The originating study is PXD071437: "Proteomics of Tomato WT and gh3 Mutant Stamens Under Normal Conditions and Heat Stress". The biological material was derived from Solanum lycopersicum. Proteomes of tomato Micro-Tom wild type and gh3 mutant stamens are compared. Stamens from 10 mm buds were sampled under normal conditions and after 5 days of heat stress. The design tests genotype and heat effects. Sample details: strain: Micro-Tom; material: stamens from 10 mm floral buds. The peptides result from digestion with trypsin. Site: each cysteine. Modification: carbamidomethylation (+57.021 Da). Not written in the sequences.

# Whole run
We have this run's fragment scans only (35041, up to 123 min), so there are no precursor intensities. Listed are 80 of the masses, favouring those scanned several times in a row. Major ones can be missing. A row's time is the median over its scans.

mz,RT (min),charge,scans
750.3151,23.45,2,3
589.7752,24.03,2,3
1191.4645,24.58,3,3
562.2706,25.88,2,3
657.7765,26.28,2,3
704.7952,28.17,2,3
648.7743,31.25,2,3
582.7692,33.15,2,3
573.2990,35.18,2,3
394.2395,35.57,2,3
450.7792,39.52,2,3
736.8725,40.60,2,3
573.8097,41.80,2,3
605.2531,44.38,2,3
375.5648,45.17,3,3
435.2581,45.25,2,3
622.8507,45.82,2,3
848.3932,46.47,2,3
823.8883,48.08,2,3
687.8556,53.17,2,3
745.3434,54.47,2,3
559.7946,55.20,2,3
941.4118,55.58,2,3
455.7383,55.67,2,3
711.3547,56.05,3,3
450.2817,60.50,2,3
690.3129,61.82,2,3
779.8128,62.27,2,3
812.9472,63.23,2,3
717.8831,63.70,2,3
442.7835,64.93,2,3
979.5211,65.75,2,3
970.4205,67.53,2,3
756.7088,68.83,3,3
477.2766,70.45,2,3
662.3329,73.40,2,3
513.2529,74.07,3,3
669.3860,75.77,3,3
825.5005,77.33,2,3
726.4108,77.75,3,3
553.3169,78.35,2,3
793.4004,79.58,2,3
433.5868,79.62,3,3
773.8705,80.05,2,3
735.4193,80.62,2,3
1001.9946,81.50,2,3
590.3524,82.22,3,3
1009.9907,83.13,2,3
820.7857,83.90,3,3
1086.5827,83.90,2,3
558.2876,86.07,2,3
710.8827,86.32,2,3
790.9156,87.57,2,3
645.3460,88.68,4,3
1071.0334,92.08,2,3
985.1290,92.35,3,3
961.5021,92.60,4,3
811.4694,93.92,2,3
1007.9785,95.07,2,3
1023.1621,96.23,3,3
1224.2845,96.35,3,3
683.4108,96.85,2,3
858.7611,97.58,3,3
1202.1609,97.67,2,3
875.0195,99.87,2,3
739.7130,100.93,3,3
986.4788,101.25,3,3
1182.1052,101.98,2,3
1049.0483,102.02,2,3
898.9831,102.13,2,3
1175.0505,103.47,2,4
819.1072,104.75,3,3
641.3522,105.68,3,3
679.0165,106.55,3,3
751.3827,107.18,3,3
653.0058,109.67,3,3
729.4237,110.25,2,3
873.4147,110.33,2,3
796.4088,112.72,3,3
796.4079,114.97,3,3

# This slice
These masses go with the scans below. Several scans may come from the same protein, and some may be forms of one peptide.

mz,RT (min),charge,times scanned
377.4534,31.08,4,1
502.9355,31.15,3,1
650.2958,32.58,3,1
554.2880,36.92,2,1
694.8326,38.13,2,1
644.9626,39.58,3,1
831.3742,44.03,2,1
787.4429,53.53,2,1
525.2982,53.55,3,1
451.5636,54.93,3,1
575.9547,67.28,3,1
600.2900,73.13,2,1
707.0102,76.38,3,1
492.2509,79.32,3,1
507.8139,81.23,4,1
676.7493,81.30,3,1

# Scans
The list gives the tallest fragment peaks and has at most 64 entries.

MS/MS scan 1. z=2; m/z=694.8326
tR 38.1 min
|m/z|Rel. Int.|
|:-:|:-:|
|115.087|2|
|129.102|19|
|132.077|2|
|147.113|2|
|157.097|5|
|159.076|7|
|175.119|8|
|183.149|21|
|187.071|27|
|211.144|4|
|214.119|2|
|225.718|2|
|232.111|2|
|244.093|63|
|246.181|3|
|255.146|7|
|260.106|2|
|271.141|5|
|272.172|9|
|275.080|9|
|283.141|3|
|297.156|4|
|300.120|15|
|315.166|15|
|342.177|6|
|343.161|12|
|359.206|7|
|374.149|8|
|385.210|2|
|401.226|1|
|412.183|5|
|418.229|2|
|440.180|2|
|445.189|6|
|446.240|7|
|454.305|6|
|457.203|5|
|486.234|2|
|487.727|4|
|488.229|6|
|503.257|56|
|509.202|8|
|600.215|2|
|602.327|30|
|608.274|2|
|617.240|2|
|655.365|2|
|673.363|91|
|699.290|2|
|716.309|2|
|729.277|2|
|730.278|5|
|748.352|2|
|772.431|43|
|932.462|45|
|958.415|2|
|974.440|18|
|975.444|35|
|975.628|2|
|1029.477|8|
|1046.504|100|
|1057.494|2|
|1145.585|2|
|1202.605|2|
Peak labels: internal-GV-CO (129.102), internal-GV (157.097), a2+ (159.076), y1+ (175.119), b2+ (187.071), internal-VN (214.119), internal-CV-CO (232.111), b3+ (244.093), y2-NH3+ (255.146), internal-CV (260.106), internal-GVN (271.141), y2+ (272.172), internal-NC (275.080), a4+ (315.166), y3-NH3+ (342.177), b4+ (343.161), y3+ (359.206), internal-VNC (374.149), b5-NH3+ (440.180), internal-NCVA (445.189), y4+ (446.240), b5+ (457.203), y5-NH3+ (486.234), y5+ (503.257), y6+ (602.327), b6+ (617.240), y7+ (673.363), b7+ (716.309), y8+ (772.431), y9+ (932.462), y10-NH3+ (1029.477), y10+ (1046.504), y12+ (1202.605)
ID: DAGVNCVAVGSSPR
Chance of being right: 0.99
Likely co-fragmented peptide: SDPIPETNDGDVK, 2+, precursor 693.82. Ions: y1+ (147.113), y2+ (246.181), b3+ (300.120), y4+ (418.229), y7+ (748.352), y9+ (974.440)

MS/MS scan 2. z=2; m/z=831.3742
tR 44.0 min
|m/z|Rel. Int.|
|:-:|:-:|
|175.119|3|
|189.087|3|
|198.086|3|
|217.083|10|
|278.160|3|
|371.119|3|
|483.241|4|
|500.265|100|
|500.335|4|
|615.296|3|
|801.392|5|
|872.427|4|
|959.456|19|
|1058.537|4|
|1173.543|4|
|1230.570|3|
Peak labels: y1+ (175.119), a2+ (189.087), b2+ (217.083), y4-NH3+ (483.241), y4+ (500.265), y5+ (615.296), y7+ (801.392), y8+ (872.427), y9+ (959.456), y10+ (1058.537), y11+ (1173.543), y12+ (1230.570)
ID: SETNGDVSASVDPPMR
Chance of being right: 0.99

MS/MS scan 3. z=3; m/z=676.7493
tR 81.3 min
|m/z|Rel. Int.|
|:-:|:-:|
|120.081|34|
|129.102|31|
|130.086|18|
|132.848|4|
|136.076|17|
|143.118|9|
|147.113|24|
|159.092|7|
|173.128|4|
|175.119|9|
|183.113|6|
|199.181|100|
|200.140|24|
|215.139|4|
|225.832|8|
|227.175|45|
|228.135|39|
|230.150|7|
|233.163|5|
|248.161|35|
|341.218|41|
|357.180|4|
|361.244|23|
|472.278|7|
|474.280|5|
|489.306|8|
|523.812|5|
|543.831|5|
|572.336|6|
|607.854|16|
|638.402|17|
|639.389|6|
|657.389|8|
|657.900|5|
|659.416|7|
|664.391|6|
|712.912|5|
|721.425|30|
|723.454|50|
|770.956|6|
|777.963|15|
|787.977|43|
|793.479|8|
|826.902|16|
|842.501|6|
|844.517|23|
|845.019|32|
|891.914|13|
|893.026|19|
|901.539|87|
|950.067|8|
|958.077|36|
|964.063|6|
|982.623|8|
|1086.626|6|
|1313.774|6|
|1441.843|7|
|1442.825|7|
Peak labels: y1-H2O+ (129.102), y1-NH3+ (130.086), y1+ (147.113), a2+ (199.181), internal-LN-CO (200.140), internal-LT (215.139), b2+ (227.175), internal-LN (228.135), y2-H2O+ (230.150), y2+ (248.161), b3+ (341.218), internal-NLE (357.180), y3+ (361.244), y4-NH3+ (472.278), y4+ (489.306), b9++ (523.812), b10++ (572.336), y11++ (638.402), y6+ (659.416), y13++ (723.454), y14++ (787.977), y15++ (844.517), y15++ iso1 (845.019), y16-NH3++ (893.026), y16++ (901.539), y17++ (958.077), y9+ (982.623)
ID: ILNLEGLHRPLLAVQLTK
Chance of being right: 0.99

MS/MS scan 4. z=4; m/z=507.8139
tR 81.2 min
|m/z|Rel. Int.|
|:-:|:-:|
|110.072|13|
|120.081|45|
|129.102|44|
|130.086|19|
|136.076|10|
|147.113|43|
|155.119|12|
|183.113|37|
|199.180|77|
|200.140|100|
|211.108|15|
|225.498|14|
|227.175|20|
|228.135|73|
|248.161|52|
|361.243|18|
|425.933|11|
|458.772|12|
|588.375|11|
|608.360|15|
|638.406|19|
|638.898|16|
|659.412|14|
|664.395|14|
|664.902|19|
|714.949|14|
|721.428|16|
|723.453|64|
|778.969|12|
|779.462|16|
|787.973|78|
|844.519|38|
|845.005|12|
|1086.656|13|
The same neutral mass as scan 3, in a different charge state and at about the same time. The peaks in common include scan 3's y1+, y2+, y3+, y6+, y11++, y13++, y14++ and y15++.
Peak labels: imm(H) (110.072), y1-H2O+ (129.102), y1-NH3+ (130.086), y1+ (147.113), a2+ (199.180), internal-LN-CO (200.140), b2+ (227.175), internal-LN (228.135), y2+ (248.161), y3+ (361.243), y11+++ (425.933), y5+ (588.375), y11++ (638.406), y6+ (659.412), y13-NH3++ (714.949), y13++ (723.453), y14-H2O++ (778.969), y14-NH3++ (779.462), y14++ (787.973), y15++ (844.519)
ID: ILNLEGLHRPLLAVQLTK
Chance of being right: 0.99

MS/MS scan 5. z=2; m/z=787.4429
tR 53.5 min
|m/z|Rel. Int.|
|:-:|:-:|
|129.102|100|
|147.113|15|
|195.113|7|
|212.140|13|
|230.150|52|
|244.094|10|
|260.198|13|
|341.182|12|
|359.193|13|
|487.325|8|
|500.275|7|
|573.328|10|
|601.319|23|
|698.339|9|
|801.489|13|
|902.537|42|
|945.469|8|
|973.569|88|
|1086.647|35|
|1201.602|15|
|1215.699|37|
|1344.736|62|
Peak labels: y1-H2O+ (129.102), y1+ (147.113), b2-H2O+ (212.140), b2+ (230.150), y2+ (260.198), b3-H2O+ (341.182), b3+ (359.193), y4+ (487.325), internal-KEEI (500.275), a5+ (573.328), b5+ (601.319), y7+ (801.489), y8+ (902.537), y9+ (973.569), y10+ (1086.647), b11+ (1201.602), y11+ (1215.699), y12+ (1344.736)
ID: TKEEIATTNVNILK
Chance of being right: 0.99

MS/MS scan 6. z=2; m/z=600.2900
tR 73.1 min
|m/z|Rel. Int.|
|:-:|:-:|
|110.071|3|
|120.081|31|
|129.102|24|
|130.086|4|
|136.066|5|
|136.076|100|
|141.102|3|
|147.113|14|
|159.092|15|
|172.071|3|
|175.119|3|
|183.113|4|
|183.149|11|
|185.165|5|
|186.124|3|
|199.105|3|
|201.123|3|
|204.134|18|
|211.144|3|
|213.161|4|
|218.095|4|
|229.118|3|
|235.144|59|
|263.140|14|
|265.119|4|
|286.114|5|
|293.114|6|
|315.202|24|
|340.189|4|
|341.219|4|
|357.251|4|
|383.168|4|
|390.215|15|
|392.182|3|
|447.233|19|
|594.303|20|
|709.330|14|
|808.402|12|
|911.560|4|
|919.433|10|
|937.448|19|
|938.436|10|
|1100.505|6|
Peak labels: imm(F) (120.081), y1-H2O+ (129.102), y1-NH3+ (130.086), imm(Y) (136.076), y1+ (147.113), imm(W) (159.092), y2-H2O+ (186.124), internal-EV-CO (201.123), y2+ (204.134), internal-EV (229.118), a2+ (235.144), b2+ (263.140), internal-YE-CO (265.119), internal-YE (293.114), y3+ (390.215), b3+ (392.182), y4+ (447.233), y5+ (594.303), y6+ (709.330), y7+ (808.402), y8-H2O+ (919.433), y8+ (937.448), y9+ (1100.505)
ID: VYEVDFGWGK
Chance of being right: 0.99

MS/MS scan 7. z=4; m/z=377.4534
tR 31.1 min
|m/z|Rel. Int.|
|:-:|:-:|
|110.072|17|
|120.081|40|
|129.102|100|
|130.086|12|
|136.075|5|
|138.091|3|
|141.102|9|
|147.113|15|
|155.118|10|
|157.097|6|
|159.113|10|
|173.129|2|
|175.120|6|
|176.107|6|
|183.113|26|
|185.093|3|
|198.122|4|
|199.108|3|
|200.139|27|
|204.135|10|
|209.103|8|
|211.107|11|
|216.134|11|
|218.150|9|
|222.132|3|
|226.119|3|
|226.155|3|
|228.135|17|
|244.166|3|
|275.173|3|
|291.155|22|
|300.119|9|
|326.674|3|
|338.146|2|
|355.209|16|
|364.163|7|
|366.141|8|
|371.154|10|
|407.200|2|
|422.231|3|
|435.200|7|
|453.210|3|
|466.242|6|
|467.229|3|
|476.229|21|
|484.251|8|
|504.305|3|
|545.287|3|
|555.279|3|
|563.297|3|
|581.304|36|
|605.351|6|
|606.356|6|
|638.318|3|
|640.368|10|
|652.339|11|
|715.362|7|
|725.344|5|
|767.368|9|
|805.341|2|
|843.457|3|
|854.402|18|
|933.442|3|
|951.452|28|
Peak labels: imm(H) (110.072), y1-H2O+ (129.102), y1-NH3+ (130.086), y1+ (147.113), internal-PS-CO (157.097), internal-PS (185.093), internal-SK-H2O (198.122), a2+ (200.139), internal-HA (209.103), b2-NH3+ (211.107), internal-SK (216.134), y2+ (218.150), internal-KP (226.155), b2+ (228.135), y5++ (291.155), internal-PSD (300.119), y6++ (326.674), internal-EHA (338.146), y3+ (355.209), internal-PEH (364.163), internal-PSDA (371.154), internal-APEH (435.200), y4-H2O+ (466.242), y4-NH3+ (467.229), y9++ (476.229), y4+ (484.251), y5-H2O+ (563.297), y5+ (581.304), y6+ (652.339), y7+ (767.368), y8+ (854.402), y9-H2O+ (933.442), y9+ (951.452)
ID: LNLSKPSDAPEHAK
Chance of being right: 0.99

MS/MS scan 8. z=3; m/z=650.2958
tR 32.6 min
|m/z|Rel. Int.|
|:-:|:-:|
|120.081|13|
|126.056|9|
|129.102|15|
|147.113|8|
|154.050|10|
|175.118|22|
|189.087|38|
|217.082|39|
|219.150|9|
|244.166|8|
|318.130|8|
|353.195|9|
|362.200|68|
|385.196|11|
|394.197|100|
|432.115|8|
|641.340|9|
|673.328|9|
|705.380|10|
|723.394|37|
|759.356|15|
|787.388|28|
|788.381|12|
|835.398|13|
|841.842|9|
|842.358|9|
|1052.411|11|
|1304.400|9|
Compared with scan 2, the neutral mass is about 287.13 Da heavier. Shared peaks include that scan's b2+ and y1+. Moved by the same mass: that scan's y4+ to 787.388 (y6+ here).
Peak labels: y1+ (175.118), a2+ (189.087), b2+ (217.082), b3+ (318.130), y6-CH4SO++ (362.200), y6-H2O++ (385.196), y6++ (394.197), y12++ (673.328), y6-CH4SO+ (723.394), y14++ (759.356), y6+ (787.388)
ID: SETNGDVSASVDPPM(+15.99)RDR
Chance of being right: 0.90

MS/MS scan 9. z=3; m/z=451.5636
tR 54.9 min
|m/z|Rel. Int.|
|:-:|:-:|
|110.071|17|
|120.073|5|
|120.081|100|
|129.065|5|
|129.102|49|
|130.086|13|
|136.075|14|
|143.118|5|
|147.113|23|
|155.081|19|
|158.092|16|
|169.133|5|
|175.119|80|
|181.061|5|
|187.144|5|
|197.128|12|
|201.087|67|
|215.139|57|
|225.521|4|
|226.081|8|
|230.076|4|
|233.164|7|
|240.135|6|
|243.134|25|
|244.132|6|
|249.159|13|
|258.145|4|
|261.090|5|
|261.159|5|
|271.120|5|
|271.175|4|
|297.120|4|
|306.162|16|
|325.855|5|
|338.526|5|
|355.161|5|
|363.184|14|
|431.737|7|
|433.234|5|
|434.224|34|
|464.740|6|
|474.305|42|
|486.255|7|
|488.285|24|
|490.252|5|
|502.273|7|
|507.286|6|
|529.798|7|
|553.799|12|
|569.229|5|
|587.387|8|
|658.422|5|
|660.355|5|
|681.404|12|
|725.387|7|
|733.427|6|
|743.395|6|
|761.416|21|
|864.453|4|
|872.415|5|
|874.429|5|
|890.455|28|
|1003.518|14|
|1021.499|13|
Peak labels: imm(F) (120.081), y2-H2O+ (201.087), a2+ (215.139), b2+ (243.134), y7++ (434.224), b4+ (486.255), b8++ (502.273), b6-H2O+ (725.387), b6+ (743.395), b7+ (890.455)
ID: LEKDKEFLMEA
Chance of being right: 0.98

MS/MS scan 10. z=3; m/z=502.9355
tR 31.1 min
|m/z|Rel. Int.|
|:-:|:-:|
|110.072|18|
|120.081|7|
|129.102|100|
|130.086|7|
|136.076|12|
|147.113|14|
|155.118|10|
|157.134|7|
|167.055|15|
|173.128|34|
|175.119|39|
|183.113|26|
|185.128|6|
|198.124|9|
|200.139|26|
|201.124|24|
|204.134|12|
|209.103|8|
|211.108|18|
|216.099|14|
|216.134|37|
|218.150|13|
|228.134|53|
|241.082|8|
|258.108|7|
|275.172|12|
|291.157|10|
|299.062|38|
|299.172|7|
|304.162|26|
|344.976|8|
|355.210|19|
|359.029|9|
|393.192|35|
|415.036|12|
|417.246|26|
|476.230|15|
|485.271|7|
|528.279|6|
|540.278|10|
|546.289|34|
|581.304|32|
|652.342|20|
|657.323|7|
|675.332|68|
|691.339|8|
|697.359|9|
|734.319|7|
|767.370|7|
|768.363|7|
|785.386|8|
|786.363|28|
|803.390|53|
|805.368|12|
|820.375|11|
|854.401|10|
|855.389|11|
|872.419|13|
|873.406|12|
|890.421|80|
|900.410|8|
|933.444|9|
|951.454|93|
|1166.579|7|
The same neutral mass as scan 7, at another charge and at about the same time. The peaks in common include that scan's y3+, y5+, y5++, y6+, y7+, y8+, y9+ and y9++.
Peak labels: imm(H) (110.072), y1-H2O+ (129.102), y1-NH3+ (130.086), y1+ (147.113), a2+ (200.139), y2-NH3+ (201.124), b2-NH3+ (211.108), y2+ (218.150), b2+ (228.134), y5++ (291.157), y3+ (355.210), y9++ (476.230), y10++ (540.278), y5+ (581.304), y6+ (652.342), y13++ (697.359), y7+ (767.370), y8+ (854.401), y9-H2O+ (933.444), y9+ (951.454), y11+ (1166.579)
ID: LNLSKPSDAPEHAK
Chance of being right: 0.99
Likely co-fragmented peptide: LSQEEIER, 2+, precursor 502.25. Ions: y1+ (175.119), y2+ (304.162), y3+ (417.246), y4+ (546.289), y5+ (675.332), y6+ (803.390), y7+ (890.421)

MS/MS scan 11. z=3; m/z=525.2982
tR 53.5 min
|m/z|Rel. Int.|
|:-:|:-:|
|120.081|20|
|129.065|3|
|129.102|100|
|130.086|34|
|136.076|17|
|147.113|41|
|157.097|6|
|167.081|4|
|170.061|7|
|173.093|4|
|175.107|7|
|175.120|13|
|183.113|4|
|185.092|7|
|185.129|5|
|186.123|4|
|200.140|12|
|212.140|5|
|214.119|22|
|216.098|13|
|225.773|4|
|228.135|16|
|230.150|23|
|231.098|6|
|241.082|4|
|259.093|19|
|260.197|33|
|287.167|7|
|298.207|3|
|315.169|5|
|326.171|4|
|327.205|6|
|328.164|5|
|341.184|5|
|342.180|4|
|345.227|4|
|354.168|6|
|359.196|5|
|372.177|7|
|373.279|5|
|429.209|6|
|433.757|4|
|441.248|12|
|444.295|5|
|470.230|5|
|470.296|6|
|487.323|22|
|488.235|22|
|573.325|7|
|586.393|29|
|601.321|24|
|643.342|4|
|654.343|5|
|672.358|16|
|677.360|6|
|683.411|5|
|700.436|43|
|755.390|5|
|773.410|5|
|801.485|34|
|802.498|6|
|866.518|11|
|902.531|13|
Same neutral mass as scan 5, in a different charge state and at about the same time. Recurring here: that scan's b2+, b3+, b5+, y1+, y2+, y4+, y7+ and y8+.
Peak labels: y1-H2O+ (129.102), y1-NH3+ (130.086), y1+ (147.113), internal-AT (173.093), internal-IA (185.129), internal-NV-CO (186.123), internal-NI-CO (200.140), b2-H2O+ (212.140), internal-NV (214.119), internal-TN (216.098), internal-NI (228.135), b2+ (230.150), internal-EE-CO (231.098), internal-EE-H2O (241.082), internal-EE (259.093), y2+ (260.197), internal-TNV (315.169), internal-VNI (327.205), internal-NVN (328.164), b3-H2O+ (341.184), internal-EEI-H2O (354.168), b3+ (359.196), internal-EEI (372.177), y3+ (373.279), internal-TNVN (429.209), internal-NVNI (441.248), b4-H2O+ (470.230), y4-NH3+ (470.296), y4+ (487.323), b4+ (488.235), a5+ (573.325), y5+ (586.393), b5+ (601.321), b6-H2O+ (654.343), b6+ (672.358), y6-NH3+ (683.411), y6+ (700.436), b7-H2O+ (755.390), b7+ (773.410), y7+ (801.485), y8+ (902.531)
ID: TKEEIATTNVNILK
Chance of being right: 0.99

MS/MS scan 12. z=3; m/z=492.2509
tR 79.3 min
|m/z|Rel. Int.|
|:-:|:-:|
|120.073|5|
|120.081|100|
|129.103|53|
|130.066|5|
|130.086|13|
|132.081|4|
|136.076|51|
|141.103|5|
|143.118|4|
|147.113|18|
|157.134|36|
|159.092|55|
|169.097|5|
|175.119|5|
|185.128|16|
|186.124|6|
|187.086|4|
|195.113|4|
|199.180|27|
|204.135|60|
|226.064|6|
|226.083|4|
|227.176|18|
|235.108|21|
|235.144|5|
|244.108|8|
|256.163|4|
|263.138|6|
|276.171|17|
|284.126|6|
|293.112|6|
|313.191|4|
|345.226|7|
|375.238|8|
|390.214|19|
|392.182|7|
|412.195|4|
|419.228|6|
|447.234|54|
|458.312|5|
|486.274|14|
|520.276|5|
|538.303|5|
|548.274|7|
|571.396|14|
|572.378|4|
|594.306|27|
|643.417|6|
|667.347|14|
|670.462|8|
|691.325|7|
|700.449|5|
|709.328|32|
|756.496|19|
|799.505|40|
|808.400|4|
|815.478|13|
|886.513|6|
Compared with scan 6, the neutral mass is about 275.17 Da heavier. Shared peaks include scan 6's y1+, y2+, y3+, y4+, y5+, y6+ and y7+. Moved by the same mass: that scan's b2+ to 538.303 (b4+ here), b3+ to 667.347 (b5+ here).
Peak labels: imm(F) (120.081), y1-H2O+ (129.103), y1-NH3+ (130.086), imm(Y) (136.076), y1+ (147.113), imm(W) (159.092), y2-H2O+ (186.124), y2+ (204.135), internal-VY-CO (235.144), internal-GW (244.108), internal-VY (263.138), b2+ (276.171), internal-YE (293.112), b3+ (375.238), y3+ (390.214), internal-VYE (392.182), y4+ (447.234), internal-KVYE (520.276), b4+ (538.303), y5+ (594.306), b5+ (667.347), y6-H2O+ (691.325), y6+ (709.328), y7+ (808.400)
ID: FKVYEVDFGWGK
Chance of being right: 0.99

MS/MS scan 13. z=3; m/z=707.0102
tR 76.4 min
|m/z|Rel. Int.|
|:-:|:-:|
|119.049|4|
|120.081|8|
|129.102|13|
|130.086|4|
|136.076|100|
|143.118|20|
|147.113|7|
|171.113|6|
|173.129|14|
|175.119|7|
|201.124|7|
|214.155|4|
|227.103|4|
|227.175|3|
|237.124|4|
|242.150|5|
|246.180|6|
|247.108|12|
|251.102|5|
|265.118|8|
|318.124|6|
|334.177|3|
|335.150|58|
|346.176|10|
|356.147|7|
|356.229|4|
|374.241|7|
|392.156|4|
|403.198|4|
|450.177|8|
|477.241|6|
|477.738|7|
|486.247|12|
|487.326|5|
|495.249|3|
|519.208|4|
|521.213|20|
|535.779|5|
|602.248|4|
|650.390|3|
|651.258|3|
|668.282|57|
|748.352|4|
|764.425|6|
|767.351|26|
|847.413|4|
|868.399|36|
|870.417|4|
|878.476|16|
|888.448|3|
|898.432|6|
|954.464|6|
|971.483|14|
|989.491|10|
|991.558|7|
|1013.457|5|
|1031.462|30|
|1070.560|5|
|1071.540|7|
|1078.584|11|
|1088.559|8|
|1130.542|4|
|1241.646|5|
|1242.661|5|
Peak labels: imm(F) (120.081), imm(Y) (136.076), internal-TV-CO (173.129), y1+ (175.119), internal-TV (201.124), a2+ (214.155), internal-PE (227.103), internal-YT-CO (237.124), b2+ (242.150), internal-YT-H2O (247.108), internal-YT (265.118), y2-NH3+ (318.124), y2+ (335.150), internal-PEE (356.147), y3+ (450.177), b8-H2O++ (486.247), b8++ (495.249), internal-PEEY (519.208), y4+ (521.213), b9-H2O++ (535.779), y5-NH3+ (651.258), y5+ (668.282), y6+ (767.351), y7+ (868.399), b7+ (888.448), b8-H2O+ (971.483), b8+ (989.491), y8-H2O+ (1013.457), y8+ (1031.462), b9-H2O+ (1070.560), b9-NH3+ (1071.540), b9+ (1088.559)
ID: QLKPEEYTVYTVFADCR
Chance of being right: 0.99

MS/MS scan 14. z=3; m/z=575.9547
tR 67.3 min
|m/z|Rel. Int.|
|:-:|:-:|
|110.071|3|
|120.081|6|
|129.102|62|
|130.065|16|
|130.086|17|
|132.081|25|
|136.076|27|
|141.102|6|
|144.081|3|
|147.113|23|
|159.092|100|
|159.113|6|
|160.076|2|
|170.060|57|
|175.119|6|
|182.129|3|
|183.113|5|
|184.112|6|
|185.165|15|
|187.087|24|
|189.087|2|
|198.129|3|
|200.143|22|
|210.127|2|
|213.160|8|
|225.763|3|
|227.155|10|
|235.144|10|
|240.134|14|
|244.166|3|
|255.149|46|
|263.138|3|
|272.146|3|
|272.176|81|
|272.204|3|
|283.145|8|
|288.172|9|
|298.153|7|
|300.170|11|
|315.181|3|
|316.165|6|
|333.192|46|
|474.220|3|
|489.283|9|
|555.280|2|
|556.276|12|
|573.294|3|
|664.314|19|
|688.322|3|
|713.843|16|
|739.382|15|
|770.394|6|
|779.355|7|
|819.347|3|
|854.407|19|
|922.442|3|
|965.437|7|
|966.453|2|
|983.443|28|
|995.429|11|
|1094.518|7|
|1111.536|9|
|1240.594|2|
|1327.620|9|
Peak labels: y1-H2O+ (129.102), y1-NH3+ (130.086), imm(Y) (136.076), y1+ (147.113), imm(W) (159.092), internal-IV-CO (185.165), internal-IV (213.160), a2+ (272.176), b2+ (300.170), y2-H2O+ (315.181), y2-NH3+ (316.165), y2+ (333.192), internal-SEKE (474.220), y4+ (489.283), y9++ (556.276), y11++ (664.314), b12-H2O++ (688.322), y12++ (713.843), y6+ (739.382), y13++ (770.394), y7+ (854.407), y8-H2O+ (965.437), y8+ (983.443), y9-NH3+ (1094.518), y9+ (1111.536), y10+ (1240.594), y11+ (1327.620)
ID: WIVSEKEDYSGVWK
Chance of being right: 0.99

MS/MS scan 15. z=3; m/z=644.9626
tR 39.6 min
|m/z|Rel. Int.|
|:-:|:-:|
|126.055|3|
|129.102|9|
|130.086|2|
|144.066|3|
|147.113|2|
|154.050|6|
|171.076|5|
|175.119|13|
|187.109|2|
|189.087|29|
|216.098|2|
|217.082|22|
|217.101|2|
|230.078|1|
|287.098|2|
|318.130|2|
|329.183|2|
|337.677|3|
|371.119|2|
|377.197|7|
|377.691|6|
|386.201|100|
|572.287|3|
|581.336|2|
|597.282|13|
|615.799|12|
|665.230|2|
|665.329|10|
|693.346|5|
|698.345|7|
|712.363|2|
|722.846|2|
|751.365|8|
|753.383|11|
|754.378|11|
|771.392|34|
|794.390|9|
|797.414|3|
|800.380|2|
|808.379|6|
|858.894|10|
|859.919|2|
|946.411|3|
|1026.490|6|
Against scan 8, the neutral mass is about 16.00 Da lighter. Recurring here: scan 8's b2+, b3+ and y1+. Moved by the same mass, divided by the ion's charge: scan 8's y6+ to 771.392, y6++ to 386.201, y12++ to 665.329.
Peak labels: y1+ (175.119), internal-VS (187.109), a2+ (189.087), internal-TN (216.098), b2+ (217.082), internal-NGD (287.098), b3+ (318.130), y5++ (337.677), y6-H2O++ (377.197), y6-NH3++ (377.691), y6++ (386.201), y10++ (572.287), internal-PPMRD (597.282), y11++ (615.799), y12++ (665.329), y13++ (722.846), y6-H2O+ (753.383), y6+ (771.392), y15++ (808.379)
ID: SETNGDVSASVDPPMRDR
Chance of being right: 0.99

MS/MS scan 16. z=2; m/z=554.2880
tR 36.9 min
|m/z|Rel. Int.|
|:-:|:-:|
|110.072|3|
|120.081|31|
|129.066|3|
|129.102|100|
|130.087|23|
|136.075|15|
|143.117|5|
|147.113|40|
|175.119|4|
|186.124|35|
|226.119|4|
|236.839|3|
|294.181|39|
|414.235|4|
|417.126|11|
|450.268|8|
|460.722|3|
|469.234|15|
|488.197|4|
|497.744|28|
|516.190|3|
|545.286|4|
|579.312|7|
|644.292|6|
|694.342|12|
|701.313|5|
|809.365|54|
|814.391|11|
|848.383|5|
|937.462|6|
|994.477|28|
Peak labels: imm(F) (120.081), y1-H2O+ (129.102), y1-NH3+ (130.087), a2+ (143.117), y1+ (147.113), internal-GK (186.124), y2+ (294.181), b4+ (414.235), internal-DDEG (417.126), y4+ (450.268), y8-NH3++ (460.722), y8++ (469.234), internal-KDDE (488.197), y9++ (497.744), precursor-H2O++ (545.286), y5+ (579.312), y6+ (694.342), y7+ (809.365), b8+ (814.391), y8+ (937.462), y9+ (994.477)
ID: LGKDDEGVFK
Chance of being right: 0.99

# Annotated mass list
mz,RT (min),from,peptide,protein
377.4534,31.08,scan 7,LNLSKPSDAPEHAK,AAT2
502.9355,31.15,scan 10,LNLSKPSDAPEHAK,AAT2
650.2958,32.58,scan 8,SETNGDVSASVDPPM(+15.99)RDR,AAT2
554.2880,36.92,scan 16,LGKDDEGVFK,AAT2
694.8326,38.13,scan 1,DAGVNCVAVGSSPR,AAT2
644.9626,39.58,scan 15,SETNGDVSASVDPPMRDR,AAT2
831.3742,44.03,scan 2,SETNGDVSASVDPPMR,AAT2
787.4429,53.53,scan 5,TKEEIATTNVNILK,AAT2
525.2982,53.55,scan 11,TKEEIATTNVNILK,AAT2
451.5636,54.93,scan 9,LEKDKEFLMEA,AAT2
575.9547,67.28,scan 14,WIVSEKEDYSGVWK,LeCNX61.0
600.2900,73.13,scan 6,VYEVDFGWGK,AAT2
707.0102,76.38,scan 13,QLKPEEYTVYTVFADCR,AAT2
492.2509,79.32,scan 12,FKVYEVDFGWGK,AAT2
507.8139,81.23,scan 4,ILNLEGLHRPLLAVQLTK,AAT2
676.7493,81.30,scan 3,ILNLEGLHRPLLAVQLTK,AAT2

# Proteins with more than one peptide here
- Scans 1, 2, 3, 4, 5, 6, 7, 8, 9, 10, 11, 12, 13, 15 and 16: 11 peptides of Alcohol acyl transferase (AAT2, K4BF05). These scans cover residues 2-15, 83-92, 136-153, 209-240, 289-305, 375-400 and 442-452 of its 452 residues.